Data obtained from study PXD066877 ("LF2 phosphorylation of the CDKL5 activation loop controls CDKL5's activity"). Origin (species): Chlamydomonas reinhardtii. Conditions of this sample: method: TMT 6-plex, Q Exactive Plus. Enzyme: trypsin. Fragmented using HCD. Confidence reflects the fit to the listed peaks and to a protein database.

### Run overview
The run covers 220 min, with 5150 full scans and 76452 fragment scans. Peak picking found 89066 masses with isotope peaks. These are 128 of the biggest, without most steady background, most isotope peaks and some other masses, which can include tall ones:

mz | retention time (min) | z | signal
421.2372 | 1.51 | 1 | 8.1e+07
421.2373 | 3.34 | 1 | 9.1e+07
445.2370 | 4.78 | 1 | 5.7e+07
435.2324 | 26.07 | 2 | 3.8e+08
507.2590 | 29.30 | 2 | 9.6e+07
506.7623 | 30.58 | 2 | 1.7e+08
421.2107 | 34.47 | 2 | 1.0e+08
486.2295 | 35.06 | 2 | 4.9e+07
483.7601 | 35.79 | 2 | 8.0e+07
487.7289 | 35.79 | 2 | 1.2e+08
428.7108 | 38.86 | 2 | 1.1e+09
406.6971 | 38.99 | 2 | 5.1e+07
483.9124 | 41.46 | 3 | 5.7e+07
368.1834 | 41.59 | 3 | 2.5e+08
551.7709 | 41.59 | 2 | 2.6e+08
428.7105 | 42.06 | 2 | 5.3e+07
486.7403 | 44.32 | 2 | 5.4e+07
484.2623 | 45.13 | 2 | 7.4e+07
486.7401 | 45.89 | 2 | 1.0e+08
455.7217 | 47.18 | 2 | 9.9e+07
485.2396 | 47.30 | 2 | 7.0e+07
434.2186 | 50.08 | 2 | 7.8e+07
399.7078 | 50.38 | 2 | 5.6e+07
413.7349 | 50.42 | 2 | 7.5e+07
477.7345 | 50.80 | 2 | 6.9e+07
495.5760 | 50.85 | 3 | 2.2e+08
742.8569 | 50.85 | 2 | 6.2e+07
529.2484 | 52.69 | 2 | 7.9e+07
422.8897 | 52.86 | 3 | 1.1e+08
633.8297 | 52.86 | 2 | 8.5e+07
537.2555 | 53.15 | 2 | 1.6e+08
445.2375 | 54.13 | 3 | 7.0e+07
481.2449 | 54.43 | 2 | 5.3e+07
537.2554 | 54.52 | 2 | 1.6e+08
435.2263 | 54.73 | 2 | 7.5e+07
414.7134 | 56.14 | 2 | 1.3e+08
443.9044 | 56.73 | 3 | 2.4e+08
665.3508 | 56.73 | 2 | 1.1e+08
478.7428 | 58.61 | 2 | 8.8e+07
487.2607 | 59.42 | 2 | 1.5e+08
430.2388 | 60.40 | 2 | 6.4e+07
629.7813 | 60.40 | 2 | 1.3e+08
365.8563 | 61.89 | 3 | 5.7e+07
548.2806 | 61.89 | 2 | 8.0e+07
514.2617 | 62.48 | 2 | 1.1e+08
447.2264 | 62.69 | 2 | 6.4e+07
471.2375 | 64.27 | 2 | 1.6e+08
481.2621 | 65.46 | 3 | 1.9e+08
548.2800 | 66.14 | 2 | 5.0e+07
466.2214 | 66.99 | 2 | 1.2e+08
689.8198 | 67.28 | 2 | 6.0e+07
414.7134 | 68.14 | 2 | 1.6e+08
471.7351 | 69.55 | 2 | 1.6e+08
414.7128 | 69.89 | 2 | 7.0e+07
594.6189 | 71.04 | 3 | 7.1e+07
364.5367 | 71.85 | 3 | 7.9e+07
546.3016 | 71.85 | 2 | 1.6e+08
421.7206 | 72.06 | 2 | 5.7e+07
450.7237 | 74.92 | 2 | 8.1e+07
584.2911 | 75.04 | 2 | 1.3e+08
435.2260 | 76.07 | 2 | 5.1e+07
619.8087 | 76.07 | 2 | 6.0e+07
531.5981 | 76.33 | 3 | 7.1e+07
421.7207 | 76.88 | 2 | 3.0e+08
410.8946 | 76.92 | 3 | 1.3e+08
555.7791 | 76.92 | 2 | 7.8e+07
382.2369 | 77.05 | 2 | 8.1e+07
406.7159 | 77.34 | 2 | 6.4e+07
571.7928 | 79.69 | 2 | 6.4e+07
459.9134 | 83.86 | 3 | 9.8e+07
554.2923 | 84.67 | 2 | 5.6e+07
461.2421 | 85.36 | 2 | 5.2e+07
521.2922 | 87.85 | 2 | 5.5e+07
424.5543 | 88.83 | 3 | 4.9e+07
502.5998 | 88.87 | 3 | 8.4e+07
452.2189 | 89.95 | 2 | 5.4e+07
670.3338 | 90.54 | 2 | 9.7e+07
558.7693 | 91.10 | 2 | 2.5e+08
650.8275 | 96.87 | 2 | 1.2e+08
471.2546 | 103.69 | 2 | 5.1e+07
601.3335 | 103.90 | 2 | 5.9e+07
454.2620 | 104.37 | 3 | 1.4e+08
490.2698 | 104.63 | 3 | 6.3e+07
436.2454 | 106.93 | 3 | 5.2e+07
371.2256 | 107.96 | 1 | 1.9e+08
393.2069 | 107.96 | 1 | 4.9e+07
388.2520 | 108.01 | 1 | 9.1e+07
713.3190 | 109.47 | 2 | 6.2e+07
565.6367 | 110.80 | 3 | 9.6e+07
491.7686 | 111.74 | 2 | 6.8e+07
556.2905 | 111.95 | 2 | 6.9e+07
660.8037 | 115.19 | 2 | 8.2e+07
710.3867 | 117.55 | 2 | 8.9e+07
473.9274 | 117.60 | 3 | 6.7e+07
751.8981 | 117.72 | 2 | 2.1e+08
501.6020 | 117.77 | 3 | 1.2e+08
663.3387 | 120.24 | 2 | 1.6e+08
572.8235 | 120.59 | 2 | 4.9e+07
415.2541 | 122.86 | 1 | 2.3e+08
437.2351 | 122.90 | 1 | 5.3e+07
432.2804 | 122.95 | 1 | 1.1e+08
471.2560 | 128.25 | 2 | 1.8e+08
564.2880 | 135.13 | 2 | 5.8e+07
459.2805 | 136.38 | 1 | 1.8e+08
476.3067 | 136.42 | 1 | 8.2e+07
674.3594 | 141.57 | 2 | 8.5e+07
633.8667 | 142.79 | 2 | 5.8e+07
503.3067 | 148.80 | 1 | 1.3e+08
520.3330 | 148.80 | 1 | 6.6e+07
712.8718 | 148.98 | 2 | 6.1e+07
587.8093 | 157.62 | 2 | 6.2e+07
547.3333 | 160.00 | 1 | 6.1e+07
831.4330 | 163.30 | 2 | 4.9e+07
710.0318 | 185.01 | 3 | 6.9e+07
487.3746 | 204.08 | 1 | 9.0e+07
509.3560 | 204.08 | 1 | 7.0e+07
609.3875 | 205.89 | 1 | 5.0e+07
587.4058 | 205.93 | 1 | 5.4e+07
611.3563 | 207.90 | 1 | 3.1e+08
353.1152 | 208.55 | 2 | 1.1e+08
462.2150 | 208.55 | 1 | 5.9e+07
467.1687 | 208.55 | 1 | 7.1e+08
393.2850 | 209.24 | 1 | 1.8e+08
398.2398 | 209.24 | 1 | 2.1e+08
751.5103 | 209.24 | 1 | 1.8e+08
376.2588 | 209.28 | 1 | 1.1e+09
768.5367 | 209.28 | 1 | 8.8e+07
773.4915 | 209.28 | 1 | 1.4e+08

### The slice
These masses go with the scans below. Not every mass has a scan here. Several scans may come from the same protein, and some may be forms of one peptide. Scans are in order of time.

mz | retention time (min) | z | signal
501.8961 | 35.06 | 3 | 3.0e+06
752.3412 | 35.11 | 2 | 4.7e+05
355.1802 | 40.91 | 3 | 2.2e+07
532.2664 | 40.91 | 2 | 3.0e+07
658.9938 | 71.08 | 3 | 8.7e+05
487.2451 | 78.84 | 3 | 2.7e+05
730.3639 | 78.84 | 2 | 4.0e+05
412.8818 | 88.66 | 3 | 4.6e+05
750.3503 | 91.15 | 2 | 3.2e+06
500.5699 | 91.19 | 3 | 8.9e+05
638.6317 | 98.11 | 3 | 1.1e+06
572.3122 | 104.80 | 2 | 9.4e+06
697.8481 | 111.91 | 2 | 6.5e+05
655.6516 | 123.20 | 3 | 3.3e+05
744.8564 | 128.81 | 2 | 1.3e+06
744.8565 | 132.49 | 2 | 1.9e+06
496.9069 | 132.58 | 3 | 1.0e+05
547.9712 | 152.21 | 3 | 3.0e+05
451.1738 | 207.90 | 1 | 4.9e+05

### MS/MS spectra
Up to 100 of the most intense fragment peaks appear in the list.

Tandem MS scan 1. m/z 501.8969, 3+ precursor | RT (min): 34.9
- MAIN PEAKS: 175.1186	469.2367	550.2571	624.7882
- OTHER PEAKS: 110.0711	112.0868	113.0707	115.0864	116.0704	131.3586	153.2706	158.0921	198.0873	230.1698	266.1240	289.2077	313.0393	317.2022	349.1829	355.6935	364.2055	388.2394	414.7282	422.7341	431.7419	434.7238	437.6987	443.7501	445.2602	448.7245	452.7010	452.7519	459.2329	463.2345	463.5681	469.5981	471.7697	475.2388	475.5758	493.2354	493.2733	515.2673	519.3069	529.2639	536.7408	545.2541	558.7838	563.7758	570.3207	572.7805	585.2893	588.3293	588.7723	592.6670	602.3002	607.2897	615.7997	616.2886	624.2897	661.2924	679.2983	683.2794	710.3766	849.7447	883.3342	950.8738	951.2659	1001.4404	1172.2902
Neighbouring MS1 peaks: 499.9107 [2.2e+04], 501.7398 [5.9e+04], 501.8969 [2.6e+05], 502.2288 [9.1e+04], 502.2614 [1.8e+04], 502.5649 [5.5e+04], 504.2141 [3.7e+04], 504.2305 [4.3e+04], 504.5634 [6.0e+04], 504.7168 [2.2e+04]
Best match: [TMT6plex]-SAGGS[Phospho]REGGSSSR
ID confidence: confident, 99%
Source protein: Uncharacterized protein (CHLRE_01g049300v5, A0A2K3E7X6)
Explained peaks: {"imm(R-NH3)": 112.0868, "y1-NH3": 158.0921, "y1": 175.1186, "cleaved tag": 230.1698, "a1": 289.2077, "b1": 317.2022, "y3": 349.1829, "b6-H3PO4(2+)": 364.2055, "b2": 388.2394, "b3": 445.2602, "p-H3PO4(3+)": 469.2367, "y5": 493.2354, "b10-H3PO4(2+)": 529.2639, "y12-H3PO4(2+)": 545.2541, "y6": 550.2571, "b11-H3PO4(2+)": 572.7805, "y7-H2O": 661.2924, "y7": 679.2983}

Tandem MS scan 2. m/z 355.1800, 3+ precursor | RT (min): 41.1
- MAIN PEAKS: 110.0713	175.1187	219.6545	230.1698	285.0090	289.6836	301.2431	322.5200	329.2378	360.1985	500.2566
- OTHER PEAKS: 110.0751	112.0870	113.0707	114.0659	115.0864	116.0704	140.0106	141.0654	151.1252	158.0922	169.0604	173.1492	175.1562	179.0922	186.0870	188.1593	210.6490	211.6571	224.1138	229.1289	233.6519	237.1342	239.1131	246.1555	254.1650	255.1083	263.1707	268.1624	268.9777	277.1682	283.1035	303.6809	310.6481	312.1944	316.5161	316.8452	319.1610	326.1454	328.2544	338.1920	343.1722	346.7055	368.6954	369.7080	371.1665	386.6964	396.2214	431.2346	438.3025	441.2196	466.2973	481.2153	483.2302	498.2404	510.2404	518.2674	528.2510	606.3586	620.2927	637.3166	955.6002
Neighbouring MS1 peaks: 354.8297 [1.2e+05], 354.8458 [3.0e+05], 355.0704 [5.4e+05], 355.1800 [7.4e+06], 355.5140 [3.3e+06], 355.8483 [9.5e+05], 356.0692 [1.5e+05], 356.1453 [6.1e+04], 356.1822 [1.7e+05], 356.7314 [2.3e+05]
Best match: [TMT6plex]-VHS[Phospho]ANAR
ID confidence: confident, 99%
Source protein: Uncharacterized protein (CHLRE_01g049300v5, A0A2K3E7X6)
Explained peaks: {"imm(H)": 110.0713, "imm(R-NH3)": 112.0870, "y1-NH3": 158.0922, "y1": 175.1187, "internal AN": 186.0870, "y2-NH3": 229.1289, "cleaved tag": 230.1698, "b2(2+)": 233.6519, "y2": 246.1555, "b3-H3PO4(2+)": 268.1624, "a1": 301.2431, "b4-H3PO4(2+)": 303.6809, "y6-H3PO4(2+)": 319.1610, "p-H3PO4(3+)": 322.5200, "b1": 329.2378, "y3-NH3": 343.1722, "y3": 360.1985, "b6-H3PO4(2+)": 396.2214, "y4": 431.2346, "a2": 438.3025, "b2": 466.2973, "y5-H3PO4": 500.2566, "b4-H3PO4": 606.3586, "y6-H3PO4": 637.3166}

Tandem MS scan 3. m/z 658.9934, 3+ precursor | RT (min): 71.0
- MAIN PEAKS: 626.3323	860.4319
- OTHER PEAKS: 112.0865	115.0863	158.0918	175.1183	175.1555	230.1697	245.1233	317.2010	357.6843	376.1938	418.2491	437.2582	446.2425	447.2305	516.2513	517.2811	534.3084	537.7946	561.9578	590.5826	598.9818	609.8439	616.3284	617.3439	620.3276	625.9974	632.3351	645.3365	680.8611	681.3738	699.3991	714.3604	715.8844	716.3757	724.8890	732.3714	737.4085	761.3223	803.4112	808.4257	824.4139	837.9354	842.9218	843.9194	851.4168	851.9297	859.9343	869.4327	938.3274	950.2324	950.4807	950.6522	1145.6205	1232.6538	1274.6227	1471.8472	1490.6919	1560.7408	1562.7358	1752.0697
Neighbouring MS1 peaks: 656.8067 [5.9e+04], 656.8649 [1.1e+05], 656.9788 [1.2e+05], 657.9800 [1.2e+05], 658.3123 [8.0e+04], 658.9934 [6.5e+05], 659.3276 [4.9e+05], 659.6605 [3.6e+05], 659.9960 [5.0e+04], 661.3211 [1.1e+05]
Best match: [TMT6plex]-SEAQSASNK[TMT6plex]S[Phospho]AGGSR
ID confidence: confident, 99%
Source protein: Uncharacterized protein (CHLRE_01g049300v5, A0A2K3E7X6)
Explained peaks: {"imm(R-NH3)": 112.0865, "y1-NH3": 158.0918, "y1": 175.1183, "cleaved tag": 230.1697, "y2-NH3": 245.1233, "b1": 317.2010, "y4": 376.1938, "a2": 418.2491, "y7-H3PO4(2+)": 437.2582, "b2": 446.2425, "y5": 447.2305, "y6-H3PO4": 516.2513, "b3": 517.2811, "y9-H3PO4(2+)": 537.7946, "a4": 617.3439, "p-H3PO4(3+)": 626.3323, "b4": 645.3365, "y12-H3PO4(2+)": 680.8611, "b9(2+)": 681.3738, "b5-H2O": 714.3604, "b10-H3PO4(2+)": 715.8844, "y13-H3PO4(2+)": 716.3757, "b5": 732.3714, "b6": 803.4112, "b13-H3PO4(2+)": 808.4257, "y10-H3PO4": 1145.6205, "y11-H3PO4": 1232.6538}

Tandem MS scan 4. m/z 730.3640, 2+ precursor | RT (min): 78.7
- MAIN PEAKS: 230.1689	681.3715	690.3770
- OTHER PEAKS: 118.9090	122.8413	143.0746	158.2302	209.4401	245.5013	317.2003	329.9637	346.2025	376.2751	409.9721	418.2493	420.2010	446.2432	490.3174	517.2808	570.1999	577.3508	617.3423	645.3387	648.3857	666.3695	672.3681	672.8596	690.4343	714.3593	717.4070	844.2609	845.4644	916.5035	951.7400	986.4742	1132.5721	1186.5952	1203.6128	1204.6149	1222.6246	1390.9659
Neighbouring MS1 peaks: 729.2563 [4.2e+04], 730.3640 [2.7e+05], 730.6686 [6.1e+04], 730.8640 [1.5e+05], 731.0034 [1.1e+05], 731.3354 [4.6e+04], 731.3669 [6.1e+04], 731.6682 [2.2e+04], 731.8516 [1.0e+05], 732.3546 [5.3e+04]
Compared with scan 3, this peptide measures about 515.24 Da lighter. Shared peaks include scan 3's b1, b2, b3 and b4.
Best match: [TMT6plex]-SEAQS[Phospho]ASNK[TMT6plex]
ID confidence: confident, 99%
Source protein: Uncharacterized protein (CHLRE_01g049300v5, A0A2K3E7X6)
Explained peaks: {"cleaved tag": 230.1689, "b1": 317.2003, "y1": 376.2751, "a2": 418.2493, "b2": 446.2432, "y2": 490.3174, "b3": 517.2808, "y3": 577.3508, "a4": 617.3423, "b4": 645.3387, "y4": 648.3857, "p-H3PO4(2+)": 681.3715, "b5-H3PO4": 714.3593, "y5-H3PO4": 717.4070, "y6-H3PO4": 845.4644, "y7-H3PO4": 916.5035, "b8-H3PO4": 986.4742}

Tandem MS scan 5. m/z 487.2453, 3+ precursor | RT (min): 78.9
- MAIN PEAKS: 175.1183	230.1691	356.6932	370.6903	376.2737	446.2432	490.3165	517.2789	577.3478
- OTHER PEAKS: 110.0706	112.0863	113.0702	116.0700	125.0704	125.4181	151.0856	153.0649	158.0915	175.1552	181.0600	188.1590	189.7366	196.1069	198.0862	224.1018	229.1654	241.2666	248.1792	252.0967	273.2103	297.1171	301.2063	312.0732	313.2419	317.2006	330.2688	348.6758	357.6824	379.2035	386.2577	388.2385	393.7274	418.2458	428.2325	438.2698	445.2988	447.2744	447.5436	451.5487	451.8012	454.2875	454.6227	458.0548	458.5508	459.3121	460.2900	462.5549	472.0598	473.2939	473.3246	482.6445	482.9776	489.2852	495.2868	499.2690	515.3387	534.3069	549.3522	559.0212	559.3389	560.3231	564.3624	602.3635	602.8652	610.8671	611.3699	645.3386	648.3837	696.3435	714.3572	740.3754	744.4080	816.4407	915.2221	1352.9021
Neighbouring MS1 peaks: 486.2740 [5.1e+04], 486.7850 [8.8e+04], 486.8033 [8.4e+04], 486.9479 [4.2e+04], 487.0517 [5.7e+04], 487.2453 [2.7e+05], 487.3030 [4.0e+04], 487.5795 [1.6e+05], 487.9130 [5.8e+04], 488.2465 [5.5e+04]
Same neutral mass as scan 4, at another charge and at about the same time. Recurring here: that scan's b1, b2, b3, b4, y1, y2, y3 and y4.
Best match: [TMT6plex]-SEAQS[Phospho]ASNK[TMT6plex]
ID confidence: confident, 99%
Source protein: Uncharacterized protein (CHLRE_01g049300v5, A0A2K3E7X6)
Explained peaks: {"cleaved tag": 230.1691, "b1": 317.2006, "y1": 376.2737, "a2": 418.2458, "b2-H2O": 428.2325, "b2": 446.2432, "y2-NH3": 473.2939, "a3": 489.2852, "y2": 490.3165, "b3-H2O": 499.2690, "b3": 517.2789, "y3-H2O": 559.3389, "y3-NH3": 560.3231, "y3": 577.3478, "b4": 645.3386, "y4": 648.3837, "b5-H3PO4": 714.3572}

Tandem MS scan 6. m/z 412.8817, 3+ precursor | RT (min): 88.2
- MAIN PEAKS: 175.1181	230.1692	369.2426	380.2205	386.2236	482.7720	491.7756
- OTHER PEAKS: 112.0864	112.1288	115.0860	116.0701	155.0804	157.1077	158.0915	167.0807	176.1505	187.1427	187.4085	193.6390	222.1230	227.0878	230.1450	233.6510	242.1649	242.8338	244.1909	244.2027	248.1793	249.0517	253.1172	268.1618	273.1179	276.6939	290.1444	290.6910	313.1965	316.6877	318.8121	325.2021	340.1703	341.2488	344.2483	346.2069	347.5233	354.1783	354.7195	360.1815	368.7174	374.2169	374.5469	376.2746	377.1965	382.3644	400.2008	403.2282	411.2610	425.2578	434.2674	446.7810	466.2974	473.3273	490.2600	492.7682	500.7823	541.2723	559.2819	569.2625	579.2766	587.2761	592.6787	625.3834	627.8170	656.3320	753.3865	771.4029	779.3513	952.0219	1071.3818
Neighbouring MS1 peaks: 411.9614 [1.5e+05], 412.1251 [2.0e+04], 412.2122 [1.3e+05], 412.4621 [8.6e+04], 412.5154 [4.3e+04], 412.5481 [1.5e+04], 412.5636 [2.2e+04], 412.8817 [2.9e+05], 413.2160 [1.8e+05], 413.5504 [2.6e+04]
Best match: [TMT6plex]-RPPS[Phospho]SLDR
ID confidence: confident, 99%
Source protein: EF-hand domain-containing protein (CHLRE_01g044250v5, A0A2K3E7M1)
Explained peaks: {"imm(R-NH3)": 112.0864, "y1-H2O": 157.1077, "y1-NH3": 158.0915, "y1": 175.1181, "b1(2+)": 193.6390, "cleaved tag": 230.1692, "b2-NH3(2+)": 233.6510, "b2(2+)": 242.1649, "y2-NH3": 273.1179, "y2": 290.1444, "b3(2+)": 290.6910, "b4-H3PO4(2+)": 325.2021, "b5-H3PO4(2+)": 368.7174, "y7-H3PO4(2+)": 377.1965, "p-H3PO4(3+)": 380.2205, "y3": 403.2282, "b6-H3PO4(2+)": 425.2578, "b2-NH3": 466.2974, "b7-H3PO4(2+)": 482.7720, "y4": 490.2600, "y5-H3PO4": 559.2819, "y6-H3PO4": 656.3320, "y7-H3PO4": 753.3865}

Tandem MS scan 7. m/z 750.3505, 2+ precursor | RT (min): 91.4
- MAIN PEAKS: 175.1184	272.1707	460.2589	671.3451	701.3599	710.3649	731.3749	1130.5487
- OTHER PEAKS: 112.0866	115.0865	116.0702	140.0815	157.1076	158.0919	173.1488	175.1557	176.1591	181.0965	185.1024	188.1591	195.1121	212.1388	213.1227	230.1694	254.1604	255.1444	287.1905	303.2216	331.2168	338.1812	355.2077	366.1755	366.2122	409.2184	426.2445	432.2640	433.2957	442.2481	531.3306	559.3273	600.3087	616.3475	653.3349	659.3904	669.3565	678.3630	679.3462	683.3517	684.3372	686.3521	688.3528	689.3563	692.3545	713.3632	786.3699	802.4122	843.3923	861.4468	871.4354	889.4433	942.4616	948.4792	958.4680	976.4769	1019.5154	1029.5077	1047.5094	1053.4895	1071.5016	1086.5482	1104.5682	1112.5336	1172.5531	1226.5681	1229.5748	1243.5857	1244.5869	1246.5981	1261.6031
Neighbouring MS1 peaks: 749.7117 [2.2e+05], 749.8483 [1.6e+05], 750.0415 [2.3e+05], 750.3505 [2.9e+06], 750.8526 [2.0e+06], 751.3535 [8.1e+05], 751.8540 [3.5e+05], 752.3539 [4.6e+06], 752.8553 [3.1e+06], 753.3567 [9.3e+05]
Best match: [TMT6plex]-TEVGDASSAT[Phospho]PR
ID confidence: confident, 99%
Source protein: EF-hand domain-containing protein (CHLRE_01g044250v5, A0A2K3E7M1)
Explained peaks: {"imm(R-NH3)": 112.0866, "y1-H2O": 157.1076, "y1-NH3": 158.0919, "y1": 175.1184, "cleaved tag": 230.1694, "y2-H2O": 254.1604, "y2-NH3": 255.1444, "y2": 272.1707, "a1": 303.2216, "b1": 331.2168, "y3-H3PO4": 355.2077, "y4-H3PO4": 426.2445, "a2": 432.2640, "b2-H2O": 442.2481, "b2": 460.2589, "a3": 531.3306, "b3": 559.3273, "y6-H3PO4": 600.3087, "b4": 616.3475, "y7-H3PO4": 671.3451, "p-H3PO4(2+)": 701.3599, "b5-H2O": 713.3632, "b5": 731.3749, "y8-H3PO4": 786.3699, "b6": 802.4122, "y9-H3PO4": 843.3923, "a7": 861.4468, "b7-H2O": 871.4354, "b7": 889.4433, "y10-H3PO4": 942.4616, "a8": 948.4792, "b8-H2O": 958.4680, "b8": 976.4769, "a9": 1019.5154, "b9-H2O": 1029.5077, "b9": 1047.5094, "y11-H3PO4": 1071.5016, "b10-H3PO4": 1130.5487}

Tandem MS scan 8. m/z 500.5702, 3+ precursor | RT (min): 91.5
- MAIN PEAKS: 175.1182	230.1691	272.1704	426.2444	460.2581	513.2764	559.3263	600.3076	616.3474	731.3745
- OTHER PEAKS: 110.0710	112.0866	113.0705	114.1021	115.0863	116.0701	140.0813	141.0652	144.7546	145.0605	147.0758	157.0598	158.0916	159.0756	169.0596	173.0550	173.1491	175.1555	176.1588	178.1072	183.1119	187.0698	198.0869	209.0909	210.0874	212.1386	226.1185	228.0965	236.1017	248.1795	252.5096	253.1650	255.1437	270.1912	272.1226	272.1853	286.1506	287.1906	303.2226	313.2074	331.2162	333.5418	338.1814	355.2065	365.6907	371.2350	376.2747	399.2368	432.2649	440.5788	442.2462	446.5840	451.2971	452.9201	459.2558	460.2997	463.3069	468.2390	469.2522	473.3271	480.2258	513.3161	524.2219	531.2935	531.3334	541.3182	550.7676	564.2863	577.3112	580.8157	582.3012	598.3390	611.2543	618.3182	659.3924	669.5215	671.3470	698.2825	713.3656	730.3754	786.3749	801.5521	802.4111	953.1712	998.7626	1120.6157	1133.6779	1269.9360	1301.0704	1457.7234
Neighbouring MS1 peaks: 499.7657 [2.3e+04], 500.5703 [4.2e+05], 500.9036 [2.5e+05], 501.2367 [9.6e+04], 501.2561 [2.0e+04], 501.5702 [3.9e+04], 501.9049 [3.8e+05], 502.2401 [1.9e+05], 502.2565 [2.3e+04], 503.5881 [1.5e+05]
The same neutral mass as scan 7, in a different charge state and at about the same time. The peaks in common include scan 7's b1, b2, b3, b4, b5, b6, y1 and y2.
Best match: [TMT6plex]-TEVGDASSAT[Phospho]PR
ID confidence: confident, 99%
Source protein: EF-hand domain-containing protein (CHLRE_01g044250v5, A0A2K3E7M1)
Explained peaks: {"imm(R-NH3)": 112.0866, "internal AS-H2O": 141.0652, "internal GD-CO": 145.0605, "y1-NH3": 158.0916, "internal AS": 159.0756, "internal GD": 173.0550, "y1": 175.1182, "y3-H3PO4(2+)": 178.1072, "internal DA": 187.0698, "cleaved tag": 230.1691, "y2-NH3": 255.1437, "internal VGD": 272.1226, "y2": 272.1704, "a1": 303.2226, "b1": 331.2162, "y3-H3PO4": 355.2065, "y4-H3PO4": 426.2444, "a2": 432.2649, "b2-H2O": 442.2462, "b2": 460.2581, "y5-H3PO4": 513.2764, "y4": 524.2219, "a3": 531.3334, "b3-H2O": 541.3182, "b3": 559.3263, "b4-H2O": 598.3390, "y6-H3PO4": 600.3076, "y5": 611.2543, "b4": 616.3474, "y7-H3PO4": 671.3470, "y6": 698.2825, "b5-H2O": 713.3656, "b5": 731.3745, "y8-H3PO4": 786.3749, "b6": 802.4111}

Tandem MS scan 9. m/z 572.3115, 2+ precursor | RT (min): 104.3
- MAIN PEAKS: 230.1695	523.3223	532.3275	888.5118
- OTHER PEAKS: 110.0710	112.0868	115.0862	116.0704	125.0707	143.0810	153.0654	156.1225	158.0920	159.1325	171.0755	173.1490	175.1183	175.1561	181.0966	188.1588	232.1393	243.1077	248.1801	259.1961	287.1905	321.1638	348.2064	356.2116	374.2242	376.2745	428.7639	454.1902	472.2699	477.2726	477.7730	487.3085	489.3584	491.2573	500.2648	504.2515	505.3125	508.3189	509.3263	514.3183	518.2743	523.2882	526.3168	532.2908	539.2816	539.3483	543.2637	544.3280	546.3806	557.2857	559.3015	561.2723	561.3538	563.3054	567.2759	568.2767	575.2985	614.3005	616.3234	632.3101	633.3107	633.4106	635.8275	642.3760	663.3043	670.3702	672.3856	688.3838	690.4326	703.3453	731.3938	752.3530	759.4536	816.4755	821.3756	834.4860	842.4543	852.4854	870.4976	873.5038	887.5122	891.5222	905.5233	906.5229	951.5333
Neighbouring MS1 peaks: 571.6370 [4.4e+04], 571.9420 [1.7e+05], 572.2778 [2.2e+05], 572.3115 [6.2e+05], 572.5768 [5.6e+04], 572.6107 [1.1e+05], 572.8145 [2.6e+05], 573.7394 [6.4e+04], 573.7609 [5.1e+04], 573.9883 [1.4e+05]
Best match: [TMT6plex]-GS[Phospho]GSGLK[TMT6plex]
ID confidence: confident, 99%
Source protein: Uncharacterized protein (CHLRE_01g049300v5, A0A2K3E7X6)
Explained peaks: {"cleaved tag": 230.1695, "a1": 259.1961, "b1": 287.1905, "b2-H3PO4": 356.2116, "y1": 376.2745, "b2": 454.1902, "y2": 489.3584, "b4-H3PO4": 500.2648, "p-H3PO4(2+)": 523.3223, "y3": 546.3806, "b5-H3PO4": 557.2857, "p-H2O(2+)": 563.3054, "y4": 633.4106, "b6-H3PO4": 670.3702, "y5": 690.4326, "y6-H3PO4": 759.4536}

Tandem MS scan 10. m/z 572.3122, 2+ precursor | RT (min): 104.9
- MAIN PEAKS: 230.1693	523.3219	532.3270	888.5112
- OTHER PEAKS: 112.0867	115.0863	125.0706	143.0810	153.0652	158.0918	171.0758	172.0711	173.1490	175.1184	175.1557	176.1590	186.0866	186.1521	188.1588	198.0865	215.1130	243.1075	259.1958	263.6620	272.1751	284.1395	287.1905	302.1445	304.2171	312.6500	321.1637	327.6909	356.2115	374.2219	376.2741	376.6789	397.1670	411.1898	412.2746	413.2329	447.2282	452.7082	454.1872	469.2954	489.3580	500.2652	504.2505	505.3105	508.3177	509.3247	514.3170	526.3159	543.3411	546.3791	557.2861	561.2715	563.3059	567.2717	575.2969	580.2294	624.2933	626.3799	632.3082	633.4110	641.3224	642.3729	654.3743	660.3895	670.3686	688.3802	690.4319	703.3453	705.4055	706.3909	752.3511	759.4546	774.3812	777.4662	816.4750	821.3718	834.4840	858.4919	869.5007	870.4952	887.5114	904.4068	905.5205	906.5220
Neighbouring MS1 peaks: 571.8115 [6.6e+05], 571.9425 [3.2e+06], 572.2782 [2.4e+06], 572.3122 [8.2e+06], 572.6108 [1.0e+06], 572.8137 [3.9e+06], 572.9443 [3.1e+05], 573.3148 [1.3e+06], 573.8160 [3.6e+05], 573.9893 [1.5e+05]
Same precursor as scan 9. The peaks in common include that scan's b1, b2, y1, y2, y3, y4 and y5.
Best match: [TMT6plex]-GS[Phospho]GSGLK[TMT6plex]
ID confidence: confident, 99%
Source protein: Uncharacterized protein (CHLRE_01g049300v5, A0A2K3E7X6)
Explained peaks: {"cleaved tag": 230.1693, "a1": 259.1958, "b1": 287.1905, "b2-H3PO4": 356.2115, "y1": 376.2741, "b3-H3PO4": 413.2329, "b2": 454.1872, "y2": 489.3580, "b4-H3PO4": 500.2652, "p-H3PO4(2+)": 523.3219, "y3": 546.3791, "b5-H3PO4": 557.2861, "p-H2O(2+)": 563.3059, "b4-H2O": 580.2294, "y4": 633.4110, "b6-H3PO4": 670.3686, "y5": 690.4319, "y6-H3PO4": 759.4546}

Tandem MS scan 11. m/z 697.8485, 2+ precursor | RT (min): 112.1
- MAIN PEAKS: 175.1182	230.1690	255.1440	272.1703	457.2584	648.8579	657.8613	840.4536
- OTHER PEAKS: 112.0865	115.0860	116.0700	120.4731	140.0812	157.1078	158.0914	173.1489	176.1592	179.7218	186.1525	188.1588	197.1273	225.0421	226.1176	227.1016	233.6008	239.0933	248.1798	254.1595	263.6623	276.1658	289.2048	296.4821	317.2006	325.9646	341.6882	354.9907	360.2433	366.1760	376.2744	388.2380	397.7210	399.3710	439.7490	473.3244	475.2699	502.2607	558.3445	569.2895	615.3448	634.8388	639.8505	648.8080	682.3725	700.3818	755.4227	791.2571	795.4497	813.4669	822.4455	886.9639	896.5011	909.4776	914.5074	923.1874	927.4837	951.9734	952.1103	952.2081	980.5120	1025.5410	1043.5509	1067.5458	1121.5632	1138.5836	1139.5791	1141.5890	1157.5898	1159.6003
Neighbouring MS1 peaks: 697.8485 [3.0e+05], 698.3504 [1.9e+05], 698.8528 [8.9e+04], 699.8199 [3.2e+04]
Best match: [TMT6plex]-SAS[Phospho]PQLTEPR
ID confidence: confident, 99%
Source protein: EF-hand domain-containing protein (CHLRE_01g044250v5, A0A2K3E7M1)
Explained peaks: {"imm(R-NH3)": 112.0865, "y1-H2O": 157.1078, "y1-NH3": 158.0914, "y1": 175.1182, "internal PQ": 226.1176, "internal EP": 227.1016, "cleaved tag": 230.1690, "y2-H2O": 254.1595, "y2-NH3": 255.1440, "y2": 272.1703, "a1": 289.2048, "b1": 317.2006, "a2": 360.2433, "b2": 388.2380, "b3-H3PO4": 457.2584, "y4": 502.2607, "internal PQLTE": 569.2895, "y5": 615.3448, "p-H3PO4(2+)": 648.8579, "b5-H3PO4": 682.3725, "b6-H3PO4": 795.4497, "y7-H2O": 822.4455, "y7": 840.4536, "b7-H3PO4": 896.5011, "y8-H3PO4": 909.4776, "y9-H3PO4": 980.5120, "b8-H3PO4": 1025.5410}

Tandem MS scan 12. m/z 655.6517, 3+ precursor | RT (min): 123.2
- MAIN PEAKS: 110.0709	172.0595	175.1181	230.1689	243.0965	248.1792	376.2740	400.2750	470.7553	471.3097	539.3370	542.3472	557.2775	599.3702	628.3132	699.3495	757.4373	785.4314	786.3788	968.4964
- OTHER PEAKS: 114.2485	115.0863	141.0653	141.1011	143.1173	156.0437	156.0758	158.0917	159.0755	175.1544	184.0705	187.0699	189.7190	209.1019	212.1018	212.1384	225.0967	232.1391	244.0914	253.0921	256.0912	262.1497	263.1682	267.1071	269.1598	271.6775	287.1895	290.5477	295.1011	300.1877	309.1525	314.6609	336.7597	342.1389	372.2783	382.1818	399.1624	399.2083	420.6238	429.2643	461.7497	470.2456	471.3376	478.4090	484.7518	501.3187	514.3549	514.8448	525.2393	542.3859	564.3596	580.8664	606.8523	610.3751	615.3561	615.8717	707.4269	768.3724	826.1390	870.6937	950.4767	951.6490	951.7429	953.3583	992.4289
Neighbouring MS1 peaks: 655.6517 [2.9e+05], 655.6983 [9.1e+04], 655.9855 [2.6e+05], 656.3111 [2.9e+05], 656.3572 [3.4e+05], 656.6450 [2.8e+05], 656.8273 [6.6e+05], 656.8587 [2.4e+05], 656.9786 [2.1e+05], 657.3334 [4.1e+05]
Best match: [TMT6plex]-GLAAGGEGS[Phospho]GLSAASAHSR
ID confidence: confident, 98%
Source protein: Uncharacterized protein (CHLRE_01g049300v5, A0A2K3E7X6)
Explained peaks: {"imm(H)": 110.0709, "internal SA-H2O": 141.0653, "y1-NH3": 158.0917, "internal SA": 159.0755, "y1": 175.1181, "internal GE": 187.0699, "internal AH": 209.1019, "internal HS": 225.0967, "cleaved tag": 230.1689, "internal GGE": 244.0914, "y2": 262.1497, "b1": 287.1895, "y6(2+)": 314.6609, "a2": 372.2783, "y3-NH3": 382.1818, "y3": 399.2083, "b2": 400.2750, "y4": 470.2456, "b3": 471.3097, "a4": 514.3549, "b4": 542.3472, "y5": 557.2775, "b5": 599.3702, "y6": 628.3132, "y7": 699.3495, "a7": 757.4373, "y8-H2O": 768.3724, "b7": 785.4314, "y8": 786.3788, "b10-H3PO4": 968.4964}

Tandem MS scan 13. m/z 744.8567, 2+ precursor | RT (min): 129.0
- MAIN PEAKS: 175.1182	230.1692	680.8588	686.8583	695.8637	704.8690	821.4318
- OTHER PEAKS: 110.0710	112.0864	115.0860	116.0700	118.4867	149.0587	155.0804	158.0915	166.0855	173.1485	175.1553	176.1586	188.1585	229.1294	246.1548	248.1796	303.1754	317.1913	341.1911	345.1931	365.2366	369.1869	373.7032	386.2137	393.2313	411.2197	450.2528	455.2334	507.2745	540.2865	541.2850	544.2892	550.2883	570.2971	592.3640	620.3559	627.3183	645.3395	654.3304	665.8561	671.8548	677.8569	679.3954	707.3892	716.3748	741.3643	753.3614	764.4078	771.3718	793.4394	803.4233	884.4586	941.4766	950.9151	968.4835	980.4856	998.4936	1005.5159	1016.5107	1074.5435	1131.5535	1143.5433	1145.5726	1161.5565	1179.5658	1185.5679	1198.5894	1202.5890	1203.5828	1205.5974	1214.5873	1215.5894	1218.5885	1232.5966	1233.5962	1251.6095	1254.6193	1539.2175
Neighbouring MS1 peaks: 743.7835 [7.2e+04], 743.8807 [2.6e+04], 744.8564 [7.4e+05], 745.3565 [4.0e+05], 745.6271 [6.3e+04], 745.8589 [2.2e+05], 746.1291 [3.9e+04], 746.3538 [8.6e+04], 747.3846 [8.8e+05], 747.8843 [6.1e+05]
Best match: [TMT6plex]-YGGLSGGPSS[Phospho]AAR
ID confidence: probable, 95%
Source protein: Uncharacterized protein (CHLRE_01g049300v5, A0A2K3E7X6)
Explained peaks: {"imm(R-NH3)": 112.0864, "internal GP": 155.0804, "y1-NH3": 158.0915, "y1": 175.1182, "y2-NH3": 229.1294, "cleaved tag": 230.1692, "y2": 246.1548, "y3": 317.1913, "a1": 365.2366, "y4-H3PO4": 386.2137, "b1": 393.2313, "b2": 450.2528, "b3": 507.2745, "y6-H3PO4": 570.2971, "a4": 592.3640, "b4": 620.3559, "y7-H3PO4": 627.3183, "a5": 679.3954, "p-H3PO4(2+)": 695.8637, "b5": 707.3892, "b6": 764.4078, "y9-H3PO4": 771.3718, "a7": 793.4394, "b7-H2O": 803.4233, "b7": 821.4318, "y10-H3PO4": 884.4586, "y11-H3PO4": 941.4766, "y12-H3PO4": 998.4936, "b9": 1005.5159, "b10-H3PO4": 1074.5435, "b11-H3PO4": 1145.5726}

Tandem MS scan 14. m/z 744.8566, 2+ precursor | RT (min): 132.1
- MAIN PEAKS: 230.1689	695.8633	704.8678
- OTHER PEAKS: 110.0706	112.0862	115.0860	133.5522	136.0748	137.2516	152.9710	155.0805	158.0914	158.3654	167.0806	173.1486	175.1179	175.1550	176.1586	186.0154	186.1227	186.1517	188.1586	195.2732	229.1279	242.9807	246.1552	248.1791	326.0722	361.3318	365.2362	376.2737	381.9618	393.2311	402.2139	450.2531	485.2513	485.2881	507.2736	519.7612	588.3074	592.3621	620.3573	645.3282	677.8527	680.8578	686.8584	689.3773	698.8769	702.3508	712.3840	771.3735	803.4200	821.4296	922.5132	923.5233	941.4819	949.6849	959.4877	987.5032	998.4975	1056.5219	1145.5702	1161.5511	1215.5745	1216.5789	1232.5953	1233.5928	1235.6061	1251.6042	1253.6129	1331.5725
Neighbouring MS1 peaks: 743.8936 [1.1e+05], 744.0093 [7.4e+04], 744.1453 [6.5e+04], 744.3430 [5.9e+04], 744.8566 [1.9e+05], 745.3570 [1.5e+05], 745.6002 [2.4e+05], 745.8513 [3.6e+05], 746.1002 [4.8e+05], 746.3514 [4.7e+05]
The same precursor as scan 13, but 3 min later. A modification may sit on another residue here, which would move the fragments between the two sites. Shared peaks include scan 13's b1, b2, b3, b4, y1 and y2.
Best match: [TMT6plex]-YGGLS[Phospho]GGPSSAAR
ID confidence: confident, 99%
Source protein: Uncharacterized protein (CHLRE_01g049300v5, A0A2K3E7X6)
Explained peaks: {"imm(R-NH3)": 112.0862, "imm(Y)": 136.0748, "internal GP": 155.0805, "y1-NH3": 158.0914, "y1": 175.1179, "y2-NH3": 229.1279, "cleaved tag": 230.1689, "y2": 246.1552, "a1": 365.2362, "b1": 393.2311, "b2": 450.2531, "b3": 507.2736, "y6": 588.3074, "a4": 592.3621, "b4": 620.3573, "y7": 645.3282, "b5-H3PO4": 689.3773, "p-H3PO4(2+)": 695.8633, "y8": 702.3508, "y9-H3PO4": 771.3735, "b7-H3PO4": 803.4200, "y11-H3PO4": 941.4819, "b9-H3PO4": 987.5032, "y12-H3PO4": 998.4975, "b11-H3PO4": 1145.5702}

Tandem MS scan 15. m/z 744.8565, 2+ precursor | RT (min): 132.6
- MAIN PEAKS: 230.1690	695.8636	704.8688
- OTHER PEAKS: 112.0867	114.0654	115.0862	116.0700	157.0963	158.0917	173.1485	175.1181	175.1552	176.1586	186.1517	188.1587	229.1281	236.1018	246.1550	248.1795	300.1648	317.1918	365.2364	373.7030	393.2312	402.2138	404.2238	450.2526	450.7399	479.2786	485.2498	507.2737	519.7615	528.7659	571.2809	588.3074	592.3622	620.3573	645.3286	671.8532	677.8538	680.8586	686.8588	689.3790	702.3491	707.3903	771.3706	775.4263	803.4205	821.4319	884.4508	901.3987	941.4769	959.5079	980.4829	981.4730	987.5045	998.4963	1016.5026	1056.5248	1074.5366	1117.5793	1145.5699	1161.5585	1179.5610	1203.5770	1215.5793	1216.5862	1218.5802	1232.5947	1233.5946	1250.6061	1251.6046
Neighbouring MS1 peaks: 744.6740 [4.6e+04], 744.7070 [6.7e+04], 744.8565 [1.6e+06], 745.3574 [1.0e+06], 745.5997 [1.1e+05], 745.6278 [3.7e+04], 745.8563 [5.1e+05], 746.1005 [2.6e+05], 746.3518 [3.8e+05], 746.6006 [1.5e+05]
The same precursor as scan 14. The peaks in common include scan 14's b2, b3, b4, y1, y2, y6, y7 and y8.
Best match: [TMT6plex]-YGGLS[Phospho]GGPSSAAR
ID confidence: confident, 99%
Source protein: Uncharacterized protein (CHLRE_01g049300v5, A0A2K3E7X6)
Explained peaks: {"imm(R-NH3)": 112.0867, "y1-NH3": 158.0917, "y1": 175.1181, "y2-NH3": 229.1281, "cleaved tag": 230.1690, "y2": 246.1550, "y3-NH3": 300.1648, "y3": 317.1918, "a1": 365.2364, "b1": 393.2312, "y4": 404.2238, "b2": 450.2526, "a3": 479.2786, "b3": 507.2737, "y6-NH3": 571.2809, "y6": 588.3074, "a4": 592.3622, "b4": 620.3573, "y7": 645.3286, "b5-H3PO4": 689.3790, "p-H3PO4(2+)": 695.8636, "y8": 702.3491, "y9-H3PO4": 771.3706, "b7-H3PO4": 803.4205, "y10-H3PO4": 884.4508, "b7": 901.3987, "y11-H3PO4": 941.4769, "b9-H3PO4": 987.5045, "y12-H3PO4": 998.4963, "b10-H3PO4": 1074.5366, "b11-H3PO4": 1145.5699}

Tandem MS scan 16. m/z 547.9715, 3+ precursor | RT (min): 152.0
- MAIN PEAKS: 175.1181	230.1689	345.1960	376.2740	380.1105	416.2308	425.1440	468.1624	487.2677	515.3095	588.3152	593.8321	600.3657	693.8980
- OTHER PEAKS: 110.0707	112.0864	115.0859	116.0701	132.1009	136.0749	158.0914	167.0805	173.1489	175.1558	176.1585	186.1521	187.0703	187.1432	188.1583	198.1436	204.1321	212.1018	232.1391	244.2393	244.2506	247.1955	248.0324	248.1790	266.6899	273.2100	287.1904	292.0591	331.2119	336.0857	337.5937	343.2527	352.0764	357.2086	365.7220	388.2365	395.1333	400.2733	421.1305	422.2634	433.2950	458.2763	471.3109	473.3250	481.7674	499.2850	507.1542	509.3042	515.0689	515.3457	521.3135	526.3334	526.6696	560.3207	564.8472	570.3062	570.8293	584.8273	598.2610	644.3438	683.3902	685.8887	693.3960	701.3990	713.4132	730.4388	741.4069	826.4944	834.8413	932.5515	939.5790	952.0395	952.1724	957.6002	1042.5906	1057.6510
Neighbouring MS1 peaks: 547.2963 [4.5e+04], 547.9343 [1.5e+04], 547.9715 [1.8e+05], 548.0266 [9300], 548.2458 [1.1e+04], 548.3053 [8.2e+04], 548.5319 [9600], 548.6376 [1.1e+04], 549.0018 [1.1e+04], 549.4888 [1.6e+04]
Best match: [TMT6plex]-DAATLLS[Phospho]ERK[TMT6plex]
ID confidence: confident, 99%
Source protein: EF-hand domain-containing protein (CHLRE_01g044250v5, A0A2K3E7M1)
Explained peaks: {"imm(R-NH3)": 112.0864, "cleaved tag": 230.1689, "y2(2+)": 266.6899, "y3(2+)": 331.2119, "b1": 345.1960, "internal AATL": 357.2086, "y4-H3PO4(2+)": 365.7220, "y1": 376.2740, "a2": 388.2365, "b2": 416.2308, "y5-H3PO4(2+)": 422.2634, "b3": 487.2677, "p-H3PO4(3+)": 515.3095, "y2-NH3": 515.3457, "a4": 560.3207, "y8-H3PO4(2+)": 564.8472, "b4-H2O": 570.3062, "b9-H3PO4(2+)": 584.8273, "b4": 588.3152, "y9-H3PO4(2+)": 600.3657, "b5-H2O": 683.3902, "b5": 701.3990, "y4-H3PO4": 730.4388, "y7-H3PO4": 1057.6510}

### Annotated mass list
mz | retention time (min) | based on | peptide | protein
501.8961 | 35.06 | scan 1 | [TMT6plex]-SAGGS[Phospho]REGGSSSR | Uncharacterized protein (A0A2K3E7X6)
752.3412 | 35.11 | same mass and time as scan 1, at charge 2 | [TMT6plex]-SAGGS[Phospho]REGGSSSR | Uncharacterized protein (A0A2K3E7X6)
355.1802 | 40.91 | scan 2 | [TMT6plex]-VHS[Phospho]ANAR | Uncharacterized protein (A0A2K3E7X6)
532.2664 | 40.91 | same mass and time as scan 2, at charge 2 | [TMT6plex]-VHS[Phospho]ANAR | Uncharacterized protein (A0A2K3E7X6)
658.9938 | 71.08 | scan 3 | [TMT6plex]-SEAQSASNK[TMT6plex]S[Phospho]AGGSR | Uncharacterized protein (A0A2K3E7X6)
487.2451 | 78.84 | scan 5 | [TMT6plex]-SEAQS[Phospho]ASNK[TMT6plex] | Uncharacterized protein (A0A2K3E7X6)
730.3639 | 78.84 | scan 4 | [TMT6plex]-SEAQS[Phospho]ASNK[TMT6plex] | Uncharacterized protein (A0A2K3E7X6)
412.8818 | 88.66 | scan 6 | [TMT6plex]-RPPS[Phospho]SLDR | EF-hand domain-containing protein (A0A2K3E7M1)
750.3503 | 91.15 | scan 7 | [TMT6plex]-TEVGDASSAT[Phospho]PR | EF-hand domain-containing protein (A0A2K3E7M1)
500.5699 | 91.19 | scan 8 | [TMT6plex]-TEVGDASSAT[Phospho]PR | EF-hand domain-containing protein (A0A2K3E7M1)
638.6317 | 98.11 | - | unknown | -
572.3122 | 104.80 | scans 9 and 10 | [TMT6plex]-GS[Phospho]GSGLK[TMT6plex] | Uncharacterized protein (A0A2K3E7X6)
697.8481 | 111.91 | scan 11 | [TMT6plex]-SAS[Phospho]PQLTEPR | EF-hand domain-containing protein (A0A2K3E7M1)
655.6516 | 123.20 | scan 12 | [TMT6plex]-GLAAGGEGS[Phospho]GLSAASAHSR | Uncharacterized protein (A0A2K3E7X6)
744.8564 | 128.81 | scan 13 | [TMT6plex]-YGGLSGGPSS[Phospho]AAR | Uncharacterized protein (A0A2K3E7X6)
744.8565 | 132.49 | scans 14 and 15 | [TMT6plex]-YGGLS[Phospho]GGPSSAAR | Uncharacterized protein (A0A2K3E7X6)
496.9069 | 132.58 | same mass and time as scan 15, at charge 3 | [TMT6plex]-YGGLS[Phospho]GGPSSAAR | Uncharacterized protein (A0A2K3E7X6)
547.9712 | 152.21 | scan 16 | [TMT6plex]-DAATLLS[Phospho]ERK[TMT6plex] | EF-hand domain-containing protein (A0A2K3E7M1)
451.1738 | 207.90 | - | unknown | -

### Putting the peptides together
- Scans 1, 2, 3, 4, 5, 9, 10, 12, 13, 14 and 15: 7 peptides of Uncharacterized protein (CHLRE_01g049300v5, A0A2K3E7X6). These scans cover residues 54-82 and 205-243 of its 834 residues.
- Scans 6, 7, 8, 11 and 16: 4 peptides of EF-hand domain-containing protein (CHLRE_01g044250v5, A0A2K3E7M1). These scans cover residues 263-274, 490-499, 898-905 and 1022-1031 of its 1869 residues.